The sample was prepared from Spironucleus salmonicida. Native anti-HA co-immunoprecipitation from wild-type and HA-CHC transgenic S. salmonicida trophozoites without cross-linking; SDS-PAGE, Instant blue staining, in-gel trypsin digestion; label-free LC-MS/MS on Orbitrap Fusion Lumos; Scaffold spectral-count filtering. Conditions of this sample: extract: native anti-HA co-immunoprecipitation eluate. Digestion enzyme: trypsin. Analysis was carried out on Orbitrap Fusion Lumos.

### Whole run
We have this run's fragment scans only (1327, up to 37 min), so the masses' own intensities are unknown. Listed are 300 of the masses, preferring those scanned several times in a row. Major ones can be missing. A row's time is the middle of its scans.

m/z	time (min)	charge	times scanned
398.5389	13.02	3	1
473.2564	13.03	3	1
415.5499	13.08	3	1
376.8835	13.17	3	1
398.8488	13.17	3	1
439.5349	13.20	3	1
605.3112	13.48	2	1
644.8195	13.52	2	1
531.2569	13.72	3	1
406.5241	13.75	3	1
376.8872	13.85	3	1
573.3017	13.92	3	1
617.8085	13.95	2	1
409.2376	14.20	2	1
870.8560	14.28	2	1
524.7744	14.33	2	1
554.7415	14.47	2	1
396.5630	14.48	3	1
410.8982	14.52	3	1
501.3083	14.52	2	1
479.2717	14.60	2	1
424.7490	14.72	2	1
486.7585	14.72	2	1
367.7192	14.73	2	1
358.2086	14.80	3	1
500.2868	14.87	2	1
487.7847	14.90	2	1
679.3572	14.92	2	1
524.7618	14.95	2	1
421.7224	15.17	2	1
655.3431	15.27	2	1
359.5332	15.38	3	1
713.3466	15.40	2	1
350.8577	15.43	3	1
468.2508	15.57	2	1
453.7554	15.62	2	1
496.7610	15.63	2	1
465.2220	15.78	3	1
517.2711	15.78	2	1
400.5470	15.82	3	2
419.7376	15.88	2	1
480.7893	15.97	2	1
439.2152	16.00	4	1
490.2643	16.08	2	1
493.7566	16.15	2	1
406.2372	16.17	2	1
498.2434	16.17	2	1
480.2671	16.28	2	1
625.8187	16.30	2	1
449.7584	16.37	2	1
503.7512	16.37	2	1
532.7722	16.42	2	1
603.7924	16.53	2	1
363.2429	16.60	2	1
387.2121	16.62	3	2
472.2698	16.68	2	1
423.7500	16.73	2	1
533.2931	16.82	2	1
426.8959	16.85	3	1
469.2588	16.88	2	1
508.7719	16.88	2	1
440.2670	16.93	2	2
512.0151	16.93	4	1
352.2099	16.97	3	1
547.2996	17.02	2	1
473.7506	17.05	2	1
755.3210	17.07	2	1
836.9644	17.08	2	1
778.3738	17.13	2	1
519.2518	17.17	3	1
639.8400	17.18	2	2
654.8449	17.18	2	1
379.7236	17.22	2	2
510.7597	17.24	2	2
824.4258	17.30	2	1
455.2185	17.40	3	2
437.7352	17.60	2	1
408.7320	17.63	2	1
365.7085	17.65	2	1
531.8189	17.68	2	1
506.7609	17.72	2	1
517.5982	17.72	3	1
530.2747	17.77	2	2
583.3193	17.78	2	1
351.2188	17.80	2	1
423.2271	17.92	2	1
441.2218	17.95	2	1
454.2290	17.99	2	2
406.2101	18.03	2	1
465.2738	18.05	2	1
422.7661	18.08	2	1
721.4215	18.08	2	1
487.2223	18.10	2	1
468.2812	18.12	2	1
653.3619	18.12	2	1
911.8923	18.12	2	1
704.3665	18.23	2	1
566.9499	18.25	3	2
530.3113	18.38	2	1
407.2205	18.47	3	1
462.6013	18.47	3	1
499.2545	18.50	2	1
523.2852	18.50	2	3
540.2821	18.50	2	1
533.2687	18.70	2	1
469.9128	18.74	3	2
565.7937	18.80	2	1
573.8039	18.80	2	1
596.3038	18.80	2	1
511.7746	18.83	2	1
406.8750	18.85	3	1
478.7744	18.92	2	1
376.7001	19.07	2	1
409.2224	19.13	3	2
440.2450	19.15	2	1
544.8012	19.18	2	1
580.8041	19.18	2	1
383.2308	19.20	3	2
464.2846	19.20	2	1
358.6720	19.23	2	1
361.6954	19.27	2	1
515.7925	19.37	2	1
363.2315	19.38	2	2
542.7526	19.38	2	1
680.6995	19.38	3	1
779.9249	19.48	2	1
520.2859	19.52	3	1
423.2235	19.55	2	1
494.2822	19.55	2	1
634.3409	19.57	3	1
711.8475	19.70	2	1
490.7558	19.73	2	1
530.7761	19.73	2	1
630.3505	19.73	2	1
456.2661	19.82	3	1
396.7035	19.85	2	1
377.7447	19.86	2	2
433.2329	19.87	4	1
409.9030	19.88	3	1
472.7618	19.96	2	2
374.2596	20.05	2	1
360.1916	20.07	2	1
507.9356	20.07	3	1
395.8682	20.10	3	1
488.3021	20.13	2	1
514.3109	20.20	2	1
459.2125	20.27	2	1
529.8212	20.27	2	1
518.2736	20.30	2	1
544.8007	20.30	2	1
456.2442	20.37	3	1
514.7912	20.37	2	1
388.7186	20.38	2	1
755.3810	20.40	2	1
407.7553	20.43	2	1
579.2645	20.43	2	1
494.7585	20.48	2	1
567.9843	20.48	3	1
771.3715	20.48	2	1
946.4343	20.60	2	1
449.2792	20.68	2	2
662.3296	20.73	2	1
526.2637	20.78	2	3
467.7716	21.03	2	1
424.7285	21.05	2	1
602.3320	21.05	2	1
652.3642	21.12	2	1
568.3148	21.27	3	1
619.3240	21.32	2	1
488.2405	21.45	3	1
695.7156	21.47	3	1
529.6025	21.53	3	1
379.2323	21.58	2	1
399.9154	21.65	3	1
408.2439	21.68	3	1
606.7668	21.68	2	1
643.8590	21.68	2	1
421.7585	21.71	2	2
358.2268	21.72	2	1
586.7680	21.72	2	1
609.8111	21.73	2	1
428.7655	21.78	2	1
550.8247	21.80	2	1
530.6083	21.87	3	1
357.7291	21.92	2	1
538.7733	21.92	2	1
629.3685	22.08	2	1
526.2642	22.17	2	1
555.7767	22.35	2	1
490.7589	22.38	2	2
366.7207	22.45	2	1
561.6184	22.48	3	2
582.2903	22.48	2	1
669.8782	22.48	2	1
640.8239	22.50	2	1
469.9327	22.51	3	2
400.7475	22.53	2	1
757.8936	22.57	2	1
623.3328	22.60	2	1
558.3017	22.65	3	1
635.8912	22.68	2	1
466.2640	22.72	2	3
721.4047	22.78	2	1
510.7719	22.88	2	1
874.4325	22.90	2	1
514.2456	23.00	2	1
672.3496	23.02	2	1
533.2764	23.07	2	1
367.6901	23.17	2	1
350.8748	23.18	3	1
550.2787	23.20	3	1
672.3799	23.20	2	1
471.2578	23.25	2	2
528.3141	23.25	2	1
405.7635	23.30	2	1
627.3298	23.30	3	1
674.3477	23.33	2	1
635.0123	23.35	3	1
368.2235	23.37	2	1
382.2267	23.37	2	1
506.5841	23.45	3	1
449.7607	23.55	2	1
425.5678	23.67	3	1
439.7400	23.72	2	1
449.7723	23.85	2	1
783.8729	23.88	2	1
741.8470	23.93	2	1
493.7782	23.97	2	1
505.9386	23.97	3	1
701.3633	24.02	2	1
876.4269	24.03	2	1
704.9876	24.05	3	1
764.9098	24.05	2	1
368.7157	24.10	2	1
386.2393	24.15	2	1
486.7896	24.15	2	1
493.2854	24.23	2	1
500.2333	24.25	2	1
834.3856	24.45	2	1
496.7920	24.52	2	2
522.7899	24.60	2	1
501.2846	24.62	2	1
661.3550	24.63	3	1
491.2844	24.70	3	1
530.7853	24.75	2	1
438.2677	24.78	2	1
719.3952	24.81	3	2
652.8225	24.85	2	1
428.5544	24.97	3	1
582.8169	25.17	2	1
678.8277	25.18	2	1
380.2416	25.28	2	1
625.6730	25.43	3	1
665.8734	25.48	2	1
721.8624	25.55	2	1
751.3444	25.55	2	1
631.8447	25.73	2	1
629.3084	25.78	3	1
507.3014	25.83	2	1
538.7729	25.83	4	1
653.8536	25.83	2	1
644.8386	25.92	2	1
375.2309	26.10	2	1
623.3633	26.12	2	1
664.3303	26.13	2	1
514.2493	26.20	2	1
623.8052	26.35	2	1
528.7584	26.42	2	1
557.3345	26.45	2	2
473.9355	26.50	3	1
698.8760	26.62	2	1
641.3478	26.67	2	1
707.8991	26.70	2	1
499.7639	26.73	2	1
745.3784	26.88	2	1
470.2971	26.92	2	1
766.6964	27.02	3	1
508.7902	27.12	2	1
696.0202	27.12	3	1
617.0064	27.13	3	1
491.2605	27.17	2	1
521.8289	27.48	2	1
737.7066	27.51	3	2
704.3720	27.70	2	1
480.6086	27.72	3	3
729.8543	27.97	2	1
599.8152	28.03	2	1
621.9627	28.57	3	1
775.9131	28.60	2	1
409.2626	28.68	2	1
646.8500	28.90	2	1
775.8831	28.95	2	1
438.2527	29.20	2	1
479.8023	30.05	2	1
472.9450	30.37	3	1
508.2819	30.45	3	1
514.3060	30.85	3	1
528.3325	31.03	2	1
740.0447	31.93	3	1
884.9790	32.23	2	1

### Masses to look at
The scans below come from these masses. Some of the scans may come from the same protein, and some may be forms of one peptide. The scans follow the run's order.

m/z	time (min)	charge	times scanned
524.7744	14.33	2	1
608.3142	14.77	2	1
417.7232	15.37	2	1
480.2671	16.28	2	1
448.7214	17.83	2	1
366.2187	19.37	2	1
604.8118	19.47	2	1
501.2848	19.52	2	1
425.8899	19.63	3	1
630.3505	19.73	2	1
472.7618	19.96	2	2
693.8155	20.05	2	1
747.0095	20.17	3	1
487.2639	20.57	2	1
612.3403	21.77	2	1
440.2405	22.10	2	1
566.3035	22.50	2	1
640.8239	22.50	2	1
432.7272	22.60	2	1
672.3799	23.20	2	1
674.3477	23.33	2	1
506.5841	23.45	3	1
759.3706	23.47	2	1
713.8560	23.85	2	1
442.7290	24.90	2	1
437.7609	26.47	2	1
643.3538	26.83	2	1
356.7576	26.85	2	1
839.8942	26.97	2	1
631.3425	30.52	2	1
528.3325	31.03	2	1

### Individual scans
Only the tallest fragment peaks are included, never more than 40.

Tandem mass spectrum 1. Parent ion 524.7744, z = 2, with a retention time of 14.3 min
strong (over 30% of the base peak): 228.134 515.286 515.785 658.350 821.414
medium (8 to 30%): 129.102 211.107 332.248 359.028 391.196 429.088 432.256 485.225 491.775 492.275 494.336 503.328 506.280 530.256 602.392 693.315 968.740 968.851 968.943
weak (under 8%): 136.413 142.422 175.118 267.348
Sequences that fit: {"VQYPEERK": 0.55}
Fragment matches: y3 = 432.256, y5 = 658.350, y6 = 821.414, b2 = 228.134, b3 = 391.196, y1-H2O = 129.102, b2-NH3 = 211.107

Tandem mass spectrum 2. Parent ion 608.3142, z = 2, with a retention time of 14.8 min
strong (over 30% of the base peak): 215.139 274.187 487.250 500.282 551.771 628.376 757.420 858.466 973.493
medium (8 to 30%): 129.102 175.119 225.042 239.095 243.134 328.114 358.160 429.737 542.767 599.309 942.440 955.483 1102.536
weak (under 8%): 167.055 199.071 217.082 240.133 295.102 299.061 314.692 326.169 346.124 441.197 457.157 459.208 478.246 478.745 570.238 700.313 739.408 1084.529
Sequences that fit: {"IEDTEKPEVR": 0.99}
Fragment matches: y1 = 175.119, y2 = 274.187, y4 = 500.282, y5 = 628.376, y5++ = 314.692, y6 = 757.420, y7 = 858.466, y7++ = 429.737, y8 = 973.493, y8++ = 487.250, y9 = 1102.536, y9++ = 551.771, b2 = 243.134, b3 = 358.160, b4 = 459.208, b8 = 942.440, y6-H2O = 739.408, y8-H2O = 955.483, y8-H2O++ = 478.246, y9-H2O = 1084.529, y9-H2O++ = 542.767, b4-H2O = 441.197, b5-H2O = 570.238, a2 = 215.139, precursor-H2O++ = 599.309, DT-H2O internal = 199.071, DT internal = 217.082, PEV internal = 326.169, EDT-H2O internal = 328.114, EDT internal = 346.124, y8-H2O++ M+1 = 478.745

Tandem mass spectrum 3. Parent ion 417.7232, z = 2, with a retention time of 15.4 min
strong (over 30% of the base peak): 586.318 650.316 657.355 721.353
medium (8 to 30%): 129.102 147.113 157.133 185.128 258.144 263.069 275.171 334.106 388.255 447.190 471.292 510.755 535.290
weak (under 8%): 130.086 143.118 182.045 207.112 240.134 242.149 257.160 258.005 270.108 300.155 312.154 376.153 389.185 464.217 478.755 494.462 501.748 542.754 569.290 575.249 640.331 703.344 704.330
Sequences that fit: {"IADM[Oxidation]IQK": 0.99}
Fragment matches: y1 = 147.113, y2 = 275.171, y3 = 388.255, y4 = 535.290, y5 = 650.316, y6 = 721.353, b2 = 185.128, b3 = 300.155, b4 = 447.190, y1-H2O = 129.102, y1-NH3 = 130.086, y2-H2O = 257.160, y2-NH3 = 258.144, y4-CH4SO = 471.292, y5-CH4SO = 586.318, y6-CH4SO = 657.355, y6-H2O = 703.344, y6-NH3 = 704.330, a2 = 157.133, IQ internal = 242.149, DM[Oxidation] internal = 263.069, ADM[Oxidation] internal = 334.106, DM[Oxidation]I internal = 376.153, M[Oxidation]IQ internal = 389.185

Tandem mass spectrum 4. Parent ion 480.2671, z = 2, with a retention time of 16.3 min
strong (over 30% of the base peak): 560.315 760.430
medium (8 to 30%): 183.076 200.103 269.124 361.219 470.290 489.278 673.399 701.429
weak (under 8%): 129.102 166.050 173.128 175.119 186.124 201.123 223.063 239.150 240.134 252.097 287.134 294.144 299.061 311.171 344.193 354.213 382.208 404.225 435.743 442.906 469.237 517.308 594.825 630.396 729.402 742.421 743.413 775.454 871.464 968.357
Sequences that fit: {"AQSIAQSVR": 0.99}
Fragment matches: y1 = 175.119, y3 = 361.219, y4 = 489.278, y5 = 560.315, y6 = 673.399, y7 = 760.430, b2 = 200.103, b3 = 287.134, y3-NH3 = 344.193, y7-H2O = 742.421, y8-NH3 = 871.464, y8-H2O++ = 435.743, b2-NH3 = 183.076, b3-H2O = 269.124, b4-H2O = 382.208, SI-CO internal = 173.128, SI internal = 201.123
Apparently also in the isolation window: QKALLQTR/2 at m/z 479.30, with y3 = 404.225, y4 = 517.308, y5 = 630.396, y6 = 701.429

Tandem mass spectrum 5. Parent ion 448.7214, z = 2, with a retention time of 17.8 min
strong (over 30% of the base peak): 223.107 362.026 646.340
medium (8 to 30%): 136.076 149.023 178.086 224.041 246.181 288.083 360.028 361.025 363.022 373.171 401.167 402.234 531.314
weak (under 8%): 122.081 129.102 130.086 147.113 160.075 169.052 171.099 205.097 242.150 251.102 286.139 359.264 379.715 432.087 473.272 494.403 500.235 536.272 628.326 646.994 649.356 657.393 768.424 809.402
Sequences that fit: {"SYDGDIVK": 0.99}
Fragment matches: y1 = 147.113, y2 = 246.181, y3 = 359.264, y5 = 531.314, y6 = 646.340, y7 = 809.402, b2 = 251.102, y1-H2O = 129.102, y1-NH3 = 130.086, y6-H2O = 628.326, a2 = 223.107, GDI internal = 286.139, DGD internal = 288.083, DGDI internal = 401.167, imm. Y = 136.076

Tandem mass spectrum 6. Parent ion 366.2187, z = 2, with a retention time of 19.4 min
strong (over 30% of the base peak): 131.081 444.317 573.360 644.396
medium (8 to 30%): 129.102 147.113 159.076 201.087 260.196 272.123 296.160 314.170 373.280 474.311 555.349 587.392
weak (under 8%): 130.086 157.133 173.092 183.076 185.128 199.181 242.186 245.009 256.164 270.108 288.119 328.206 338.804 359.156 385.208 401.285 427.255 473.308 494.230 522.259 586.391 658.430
Sequences that fit: {"SAEALLK": 0.99}
Fragment matches: y1 = 147.113, y2 = 260.196, y3 = 373.280, y4 = 444.317, y5 = 573.360, y6 = 644.396, b2 = 159.076, b3 = 288.119, b4 = 359.156, y1-H2O = 129.102, y1-NH3 = 130.086, y2-H2O = 242.186, y5-H2O = 555.349, b3-H2O = 270.108, a2 = 131.081, AL-CO internal = 157.133, AE-CO internal = 173.092, AE-H2O internal = 183.076, AL internal = 185.128, AE internal = 201.087, AEA internal = 272.123, EAL-H2O internal = 296.160, EAL internal = 314.170, AEAL internal = 385.208, EALL internal = 427.255

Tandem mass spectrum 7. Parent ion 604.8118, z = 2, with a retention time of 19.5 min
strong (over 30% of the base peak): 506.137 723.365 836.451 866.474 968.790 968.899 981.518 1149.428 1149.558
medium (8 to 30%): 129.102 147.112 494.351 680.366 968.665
Sequences that fit: {"DEKIFSEAAAK": 0.90}
Fragment matches: y1 = 147.112, y7 = 723.365, y8 = 836.451, y1-H2O = 129.102

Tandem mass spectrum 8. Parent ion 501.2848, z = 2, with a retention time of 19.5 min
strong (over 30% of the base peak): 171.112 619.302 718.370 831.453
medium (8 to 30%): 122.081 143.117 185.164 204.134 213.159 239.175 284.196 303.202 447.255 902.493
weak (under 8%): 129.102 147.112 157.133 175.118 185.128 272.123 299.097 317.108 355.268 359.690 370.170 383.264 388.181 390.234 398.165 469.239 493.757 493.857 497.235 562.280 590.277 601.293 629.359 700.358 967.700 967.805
Sequences that fit: {"VAIVGDGSVGK": 0.99}
Fragment matches: y1 = 147.112, y2 = 204.134, y3 = 303.202, y4 = 390.234, y5 = 447.255, y6 = 562.280, y7 = 619.302, y8 = 718.370, y8++ = 359.690, y9 = 831.453, y10 = 902.493, b2 = 171.112, b3 = 284.196, b4 = 383.264, y1-H2O = 129.102, y7-H2O = 601.293, y8-H2O = 700.358, a2 = 143.117, a4 = 355.268, AI-CO internal = 157.133, AI internal = 185.128, IV-CO internal = 185.164, IV internal = 213.159, VGD internal = 272.123, GDGS internal = 317.108

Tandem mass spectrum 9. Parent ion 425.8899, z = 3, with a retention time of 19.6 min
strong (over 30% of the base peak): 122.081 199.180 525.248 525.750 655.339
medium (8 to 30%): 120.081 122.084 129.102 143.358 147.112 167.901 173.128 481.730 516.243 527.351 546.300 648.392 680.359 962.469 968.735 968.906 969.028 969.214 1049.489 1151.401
Sequences that fit: {"LLSGSYHELEK": 0.90}
Fragment matches: y1 = 147.112, y5 = 655.339, y8++ = 481.730, y9 = 1049.489, y9++ = 525.248, y1-H2O = 129.102, y9-H2O++ = 516.243, a2 = 199.180, y9++ M+1 = 525.750

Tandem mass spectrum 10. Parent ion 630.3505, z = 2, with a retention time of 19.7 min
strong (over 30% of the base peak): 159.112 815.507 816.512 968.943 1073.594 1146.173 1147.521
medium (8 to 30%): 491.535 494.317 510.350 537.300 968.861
Sequences that fit: {"SVEESVNVLRK": 0.60}
Fragment matches: y7 = 815.507, y9 = 1073.594, y9++ = 537.300, a2 = 159.112

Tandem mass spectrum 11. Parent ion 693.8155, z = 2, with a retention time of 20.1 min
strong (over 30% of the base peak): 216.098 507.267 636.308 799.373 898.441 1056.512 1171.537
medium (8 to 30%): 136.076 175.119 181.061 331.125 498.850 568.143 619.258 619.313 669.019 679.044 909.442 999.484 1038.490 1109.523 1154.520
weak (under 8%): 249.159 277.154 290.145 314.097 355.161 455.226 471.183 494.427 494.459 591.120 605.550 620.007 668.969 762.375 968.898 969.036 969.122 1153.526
Sequences that fit: {"SQDGTVYEGQFR": 0.99}
Fragment matches: y1 = 175.119, y4 = 507.267, y5 = 636.308, y6 = 799.373, y7 = 898.441, y8 = 999.484, y9 = 1056.512, y10 = 1171.537, b2 = 216.098, b3 = 331.125, y9-H2O = 1038.490, y10-H2O = 1153.526, y10-NH3 = 1154.520, b3-NH3 = 314.097, b5-H2O = 471.183, imm. Y = 136.076

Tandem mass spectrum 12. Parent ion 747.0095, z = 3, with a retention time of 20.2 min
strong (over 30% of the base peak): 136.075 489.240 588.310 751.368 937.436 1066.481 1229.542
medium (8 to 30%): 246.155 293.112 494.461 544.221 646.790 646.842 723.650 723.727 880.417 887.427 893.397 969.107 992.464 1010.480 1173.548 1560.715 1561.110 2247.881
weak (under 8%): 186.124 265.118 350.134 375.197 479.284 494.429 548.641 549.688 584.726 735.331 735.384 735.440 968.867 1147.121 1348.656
Sequences that fit: {"GKYTSTDGTVYEGEYVNEAR": 0.99}
Fragment matches: y2 = 246.155, y3 = 375.197, y4 = 489.240, y5 = 588.310, y6 = 751.368, y7 = 880.417, y8 = 937.436, y9 = 1066.481, y10 = 1229.542, b2 = 186.124, b10 = 1010.480, b11 = 1173.548, b7-H2O = 735.331, b9-H2O = 893.397, b10-H2O = 992.464, YT internal = 265.118, YE internal = 293.112, YEG internal = 350.134, imm. Y = 136.075

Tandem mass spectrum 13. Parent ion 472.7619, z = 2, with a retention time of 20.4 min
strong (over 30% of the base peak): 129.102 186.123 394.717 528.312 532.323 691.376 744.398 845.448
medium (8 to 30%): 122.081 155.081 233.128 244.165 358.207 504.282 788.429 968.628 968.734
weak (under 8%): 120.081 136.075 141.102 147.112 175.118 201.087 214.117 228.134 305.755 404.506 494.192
Sequences that fit: {"VGPYGLNPK": 0.99}
Fragment matches: y1 = 147.112, y2 = 244.165, y3 = 358.207, y5 = 528.312, y6 = 691.376, y7 = 788.429, y7++ = 394.717, y8 = 845.448, a2 = 129.102, GP internal = 155.081, LN internal = 228.134, imm. Y = 136.075

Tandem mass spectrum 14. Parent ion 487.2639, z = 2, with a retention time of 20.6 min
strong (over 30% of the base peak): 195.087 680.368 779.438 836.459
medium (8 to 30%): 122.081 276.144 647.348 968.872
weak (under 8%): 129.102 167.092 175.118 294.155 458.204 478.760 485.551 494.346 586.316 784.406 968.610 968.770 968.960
Sequences that fit: {"HGVGSITFR": 0.99}
Fragment matches: y1 = 175.118, y6 = 680.368, y7 = 779.438, y8 = 836.459, b2 = 195.087, b3 = 294.155, b3-H2O = 276.144, a2 = 167.092

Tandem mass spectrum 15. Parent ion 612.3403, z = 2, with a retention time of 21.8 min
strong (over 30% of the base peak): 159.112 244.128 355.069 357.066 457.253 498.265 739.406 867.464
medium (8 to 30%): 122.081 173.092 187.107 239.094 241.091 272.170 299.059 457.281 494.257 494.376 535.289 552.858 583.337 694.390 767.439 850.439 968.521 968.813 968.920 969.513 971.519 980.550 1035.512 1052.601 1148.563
Sequences that fit: {"TAAIQQLPEPR": 0.99}
Fragment matches: y2 = 272.170, y4 = 498.265, y6 = 739.406, y7 = 867.464, y8 = 980.550, b2 = 173.092, b3 = 244.128, y7-NH3 = 850.439

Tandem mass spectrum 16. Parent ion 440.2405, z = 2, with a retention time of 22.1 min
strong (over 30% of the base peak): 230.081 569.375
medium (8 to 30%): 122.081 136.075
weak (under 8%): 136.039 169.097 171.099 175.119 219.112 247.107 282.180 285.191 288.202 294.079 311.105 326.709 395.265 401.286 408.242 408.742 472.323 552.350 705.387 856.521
Sequences that fit: {"YM[Oxidation]PAILR": 0.99}
Fragment matches: y1 = 175.119, y2 = 288.202, y3 = 401.286, y4 = 472.323, y5 = 569.375, y5++ = 285.191, b2 = 311.105, y5-NH3 = 552.350, b2-CH4SO = 247.107, precursor-CH4SO++ = 408.242, PA internal = 169.097, PAI internal = 282.180, PAIL internal = 395.265, imm. Y = 136.075

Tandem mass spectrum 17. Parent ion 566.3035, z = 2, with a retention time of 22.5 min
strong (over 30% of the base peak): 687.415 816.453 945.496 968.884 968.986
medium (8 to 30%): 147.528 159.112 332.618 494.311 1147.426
Sequences that fit: {"SVEESVNVLR": 0.90}
Fragment matches: y6 = 687.415, y7 = 816.453, y8 = 945.496, a2 = 159.112

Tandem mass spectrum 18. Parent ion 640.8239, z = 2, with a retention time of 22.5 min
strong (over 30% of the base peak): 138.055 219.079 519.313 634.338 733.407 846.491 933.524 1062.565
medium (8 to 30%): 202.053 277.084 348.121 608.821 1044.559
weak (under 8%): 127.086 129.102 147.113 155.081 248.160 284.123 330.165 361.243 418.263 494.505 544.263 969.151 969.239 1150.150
Sequences that fit: {"AM[Oxidation]ESLVDTGLTK": 0.99}
Fragment matches: y1 = 147.113, y2 = 248.160, y3 = 361.243, y4 = 418.263, y5 = 519.313, y6 = 634.338, y7 = 733.407, y8 = 846.491, y9 = 933.524, y10 = 1062.565, b2 = 219.079, b3 = 348.121, y1-H2O = 129.102, y10-H2O = 1044.559, b2-CH4SO = 155.081, b3-CH4SO = 284.123, precursor-CH4SO++ = 608.821, M[Oxidation]E internal = 277.084, ESL internal = 330.165

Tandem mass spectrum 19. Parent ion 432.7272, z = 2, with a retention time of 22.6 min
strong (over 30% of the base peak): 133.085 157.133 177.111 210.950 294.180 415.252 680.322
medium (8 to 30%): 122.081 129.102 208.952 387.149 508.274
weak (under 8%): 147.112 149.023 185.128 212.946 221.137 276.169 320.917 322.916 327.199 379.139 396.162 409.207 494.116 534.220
Sequences that fit: {"AIGDVDFK": 0.99}
Fragment matches: y1 = 147.112, y2 = 294.180, y3 = 409.207, y4 = 508.274, y6 = 680.322, b2 = 185.128, y1-H2O = 129.102, y2-H2O = 276.169, a2 = 157.133, GDVD internal = 387.149

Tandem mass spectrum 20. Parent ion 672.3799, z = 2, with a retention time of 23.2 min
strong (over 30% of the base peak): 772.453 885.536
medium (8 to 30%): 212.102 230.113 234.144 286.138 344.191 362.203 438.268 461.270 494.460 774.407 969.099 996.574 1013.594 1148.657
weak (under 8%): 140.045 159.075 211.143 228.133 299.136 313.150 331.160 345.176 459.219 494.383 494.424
Sequences that fit: {"ASATQLTPLVQSK": 0.99}
Fragment matches: y2 = 234.144, y3 = 362.203, y4 = 461.270, y7 = 772.453, y8 = 885.536, y9 = 1013.594, b2 = 159.075, b3 = 230.113, b4 = 331.160, b5 = 459.219, y3-H2O = 344.191, y3-NH3 = 345.176, y9-NH3 = 996.574, b3-H2O = 212.102, b4-H2O = 313.150, PL internal = 211.143, VQ internal = 228.133, PLVQ internal = 438.268

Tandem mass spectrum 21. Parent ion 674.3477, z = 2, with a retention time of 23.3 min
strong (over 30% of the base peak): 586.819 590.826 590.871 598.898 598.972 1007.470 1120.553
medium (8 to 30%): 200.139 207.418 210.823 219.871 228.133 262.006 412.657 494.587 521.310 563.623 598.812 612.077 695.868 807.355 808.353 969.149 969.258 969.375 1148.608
Sequences that fit: {"NLISISTDSNQR": 0.90}
Fragment matches: y7 = 807.355, y9 = 1007.470, y10 = 1120.553, b2 = 228.133, a2 = 200.139, y7 M+1 = 808.353

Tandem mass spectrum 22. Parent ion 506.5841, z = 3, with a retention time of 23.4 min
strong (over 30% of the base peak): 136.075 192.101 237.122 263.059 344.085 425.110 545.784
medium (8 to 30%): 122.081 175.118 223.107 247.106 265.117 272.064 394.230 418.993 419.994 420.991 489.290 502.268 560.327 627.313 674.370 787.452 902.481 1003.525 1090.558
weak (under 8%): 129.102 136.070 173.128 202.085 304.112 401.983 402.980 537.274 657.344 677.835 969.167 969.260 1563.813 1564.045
Sequences that fit: {"YTYSTDLNAWKR": 0.99}
Fragment matches: y1 = 175.118, y3 = 489.290, y4 = 560.327, y5 = 674.370, y6 = 787.452, y6++ = 394.230, y7 = 902.481, y8 = 1003.525, y8++ = 502.268, y9 = 1090.558, y9++ = 545.784, y10++ = 627.313, y11++ = 677.835, b2 = 265.117, y5-NH3 = 657.344, y9-NH3++ = 537.274, b2-H2O = 247.106, a2 = 237.122, STD internal = 304.112, imm. Y = 136.075

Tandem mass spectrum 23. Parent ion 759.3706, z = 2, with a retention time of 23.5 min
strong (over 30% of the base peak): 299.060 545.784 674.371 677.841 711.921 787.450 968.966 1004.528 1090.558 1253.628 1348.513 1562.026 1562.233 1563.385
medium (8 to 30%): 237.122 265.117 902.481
Same neutral mass as scan 22, in a different charge state and at about the same time. Recurring here: scan 22's b2, y5, y6, y7, y9, y9++ and y11++.
Sequences that fit: {"YTYSTDLNAWKR": 0.99}
Fragment matches: y5 = 674.371, y6 = 787.450, y7 = 902.481, y9 = 1090.558, y9++ = 545.784, y10 = 1253.628, y11++ = 677.841, b2 = 265.117, a2 = 237.122

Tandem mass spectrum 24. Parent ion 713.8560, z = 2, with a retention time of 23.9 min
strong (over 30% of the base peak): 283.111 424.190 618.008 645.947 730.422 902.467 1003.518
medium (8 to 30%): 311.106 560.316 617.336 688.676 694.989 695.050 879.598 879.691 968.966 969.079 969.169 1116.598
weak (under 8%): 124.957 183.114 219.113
Sequences that fit: {"M[Oxidation]YITGDIGGTNLR": 0.99}
Fragment matches: y5 = 560.316, y6 = 617.336, y7 = 730.422, y9 = 902.467, y10 = 1003.518, y11 = 1116.598, b2 = 311.106, b3 = 424.190, a2 = 283.111

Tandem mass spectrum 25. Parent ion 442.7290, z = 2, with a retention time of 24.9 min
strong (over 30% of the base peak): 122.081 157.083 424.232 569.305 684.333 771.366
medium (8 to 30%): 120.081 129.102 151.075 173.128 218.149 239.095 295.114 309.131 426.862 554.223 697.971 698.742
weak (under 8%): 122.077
Sequences that fit: {"LSDFGFAK": 0.99}
Fragment matches: y2 = 218.149, y5 = 569.305, y6 = 684.333, y7 = 771.366, y1-H2O = 129.102, a2 = 173.128, imm. F = 120.081

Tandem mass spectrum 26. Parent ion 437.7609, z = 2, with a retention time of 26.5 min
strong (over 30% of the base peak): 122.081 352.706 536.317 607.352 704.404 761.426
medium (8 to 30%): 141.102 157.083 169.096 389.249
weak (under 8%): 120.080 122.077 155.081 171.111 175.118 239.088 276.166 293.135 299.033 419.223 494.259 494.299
Sequences that fit: {"LGPAFLTR": 0.99}
Fragment matches: y1 = 175.118, y2 = 276.166, y3 = 389.249, y4 = 536.317, y5 = 607.352, y6 = 704.404, y6++ = 352.706, y7 = 761.426, b2 = 171.111, PA-CO internal = 141.102, GP internal = 155.081, PA internal = 169.096, imm. F = 120.080

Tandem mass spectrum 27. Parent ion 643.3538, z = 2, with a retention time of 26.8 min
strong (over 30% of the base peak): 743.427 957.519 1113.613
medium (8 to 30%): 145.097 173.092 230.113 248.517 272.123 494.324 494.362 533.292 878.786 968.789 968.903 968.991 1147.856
Sequences that fit: {"TAGVDVPLSELGK": 0.90}
Fragment matches: y5 = 533.292, y7 = 743.427, y9 = 957.519, y11 = 1113.613, b2 = 173.092, b3 = 230.113, a2 = 145.097, GVD internal = 272.123

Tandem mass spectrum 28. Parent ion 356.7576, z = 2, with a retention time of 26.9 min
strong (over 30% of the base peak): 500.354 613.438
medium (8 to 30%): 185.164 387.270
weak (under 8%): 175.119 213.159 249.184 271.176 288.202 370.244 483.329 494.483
Sequences that fit: no peptide assigned

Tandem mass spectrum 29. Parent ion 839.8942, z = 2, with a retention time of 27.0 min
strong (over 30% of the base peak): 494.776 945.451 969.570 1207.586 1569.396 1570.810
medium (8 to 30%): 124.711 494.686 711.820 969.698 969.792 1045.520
Sequences that fit: {"ADGDIYVGNWVQGER": 0.60}
Fragment matches: y8 = 945.451, y10 = 1207.586

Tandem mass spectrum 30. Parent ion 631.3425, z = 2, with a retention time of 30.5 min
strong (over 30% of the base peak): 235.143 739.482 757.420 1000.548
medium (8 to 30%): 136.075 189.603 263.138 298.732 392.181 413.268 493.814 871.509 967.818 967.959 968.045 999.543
Sequences that fit: {"VYELPDLISGR": 0.90}
Fragment matches: y7 = 757.420, y9 = 999.543, b2 = 263.138, b3 = 392.181, a2 = 235.143, imm. Y = 136.075

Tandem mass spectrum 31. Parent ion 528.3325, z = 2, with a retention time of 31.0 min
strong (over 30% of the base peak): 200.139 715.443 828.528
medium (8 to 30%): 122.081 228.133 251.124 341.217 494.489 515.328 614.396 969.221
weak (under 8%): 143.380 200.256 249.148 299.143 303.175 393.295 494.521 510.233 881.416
Sequences that fit: {"NLITVLVQR": 0.99}
Fragment matches: y2 = 303.175, y4 = 515.328, y5 = 614.396, y6 = 715.443, y7 = 828.528, b2 = 228.133, b3 = 341.217, a2 = 200.139

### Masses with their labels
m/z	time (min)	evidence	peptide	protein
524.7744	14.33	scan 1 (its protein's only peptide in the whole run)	VQYPEERK (uncertain)	Ribosomal protein L44 (V6LD05), if the peptide is right (rests on one peptide)
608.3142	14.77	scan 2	IEDTEKPEVR	Elongation factor 1-gamma (V6LQ48)
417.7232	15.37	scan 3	IADM[Oxidation]IQK	PCI domain-containing protein (V6LPL0)
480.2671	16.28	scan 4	AQSIAQSVR	PCI domain-containing protein (V6LPL0)
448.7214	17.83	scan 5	SYDGDIVK	Annexin (V6LT38)
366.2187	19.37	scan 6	SAEALLK	PCI domain-containing protein (V6LPL0)
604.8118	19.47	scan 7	DEKIFSEAAAK	Elongation factor 1-gamma (V6LQ48)
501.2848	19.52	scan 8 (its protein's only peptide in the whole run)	VAIVGDGSVGK	RabF (V6LK69) (rests on one peptide)
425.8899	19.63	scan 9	LLSGSYHELEK	PCI domain-containing protein (V6LPL0)
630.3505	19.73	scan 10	SVEESVNVLRK (uncertain)	PCI domain-containing protein (V6LPL0), if the peptide is right
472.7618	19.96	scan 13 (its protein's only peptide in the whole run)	VGPYGLNPK	Ribosomal protein L12 (V6LV16) (rests on one peptide)
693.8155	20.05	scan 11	SQDGTVYEGQFR	Phosphatidylinositol-4-phosphate 5-kinase (V6LH13)
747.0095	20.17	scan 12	GKYTSTDGTVYEGEYVNEAR	Phosphatidylinositol-4-phosphate 5-kinase (V6LH13)
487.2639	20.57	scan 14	HGVGSITFR	Phosphatidylinositol-4-phosphate 5-kinase (V6LH13)
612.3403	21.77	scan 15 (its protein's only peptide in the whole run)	TAAIQQLPEPR	CS domain-containing protein (V6LRM2) (rests on one peptide)
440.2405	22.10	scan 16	YM[Oxidation]PAILR	Elongation factor 1-gamma (V6LQ48)
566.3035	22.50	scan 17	SVEESVNVLR	PCI domain-containing protein (V6LPL0)
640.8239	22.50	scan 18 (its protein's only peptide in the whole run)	AM[Oxidation]ESLVDTGLTK	Aldo/keto reductase (V6LP61) (rests on one peptide)
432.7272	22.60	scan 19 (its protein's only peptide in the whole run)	AIGDVDFK	Protein phosphatase 2C (V6M715) (rests on one peptide)
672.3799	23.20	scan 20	ASATQLTPLVQSK	PCI domain-containing protein (V6LPL0)
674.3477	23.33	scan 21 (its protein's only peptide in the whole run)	NLISISTDSNQR	Cilia- and flagella-associated protein 52 (V6LAZ7) (rests on one peptide)
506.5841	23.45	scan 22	YTYSTDLNAWKR	Elongation factor 1-gamma (V6LQ48)
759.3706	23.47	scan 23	YTYSTDLNAWKR	Elongation factor 1-gamma (V6LQ48)
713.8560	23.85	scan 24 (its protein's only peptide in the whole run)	M[Oxidation]YITGDIGGTNLR	Glucokinase (V6LAE9) (rests on one peptide)
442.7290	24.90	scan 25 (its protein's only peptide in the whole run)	LSDFGFAK	Kinase, AGC PKA (V6LWX2) (rests on one peptide)
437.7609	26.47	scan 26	LGPAFLTR	Annexin (V6LT38)
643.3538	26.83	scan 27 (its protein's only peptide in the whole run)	TAGVDVPLSELGK	Methionine aminopeptidase (V6LT20) (rests on one peptide)
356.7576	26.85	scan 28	unknown	-
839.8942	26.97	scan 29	ADGDIYVGNWVQGER (uncertain)	Phosphatidylinositol-4-phosphate 5-kinase (V6LH13), if the peptide is right
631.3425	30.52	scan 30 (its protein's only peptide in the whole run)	VYELPDLISGR	WD domain, G-beta repeat-containing protein (V6LJ21) (rests on one peptide)
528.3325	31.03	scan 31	NLITVLVQR	Elongation factor 1-gamma (V6LQ48)

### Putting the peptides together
- Scans 2, 7, 16, 22, 23 and 31: 5 peptides of Elongation factor 1-gamma (SS50377_14411, V6LQ48). These scans cover residues 48-54, 99-109, 216-227, 275-283 and 341-350 of its 384 residues.
- Scans 3, 4, 6, 9, 17 and 20: 6 peptides of PCI domain-containing protein (SS50377_13750, V6LPL0). These scans cover residues 85-91, 119-140, 180-190, 271-277 and 301-310 of its 323 residues. Scan 10 may belong here too.
- Scans 5 and 26: 2 peptides of Annexin (SS50377_12139, V6LT38). These scans cover residues 134-141 and 253-260 of its 281 residues.
- Scans 11, 12 and 14: 3 peptides of Phosphatidylinositol-4-phosphate 5-kinase (SS50377_16438, V6LH13). These scans cover residues 181-200, 276-287 and 315-323 of its 356 residues. Scan 29 may belong here too.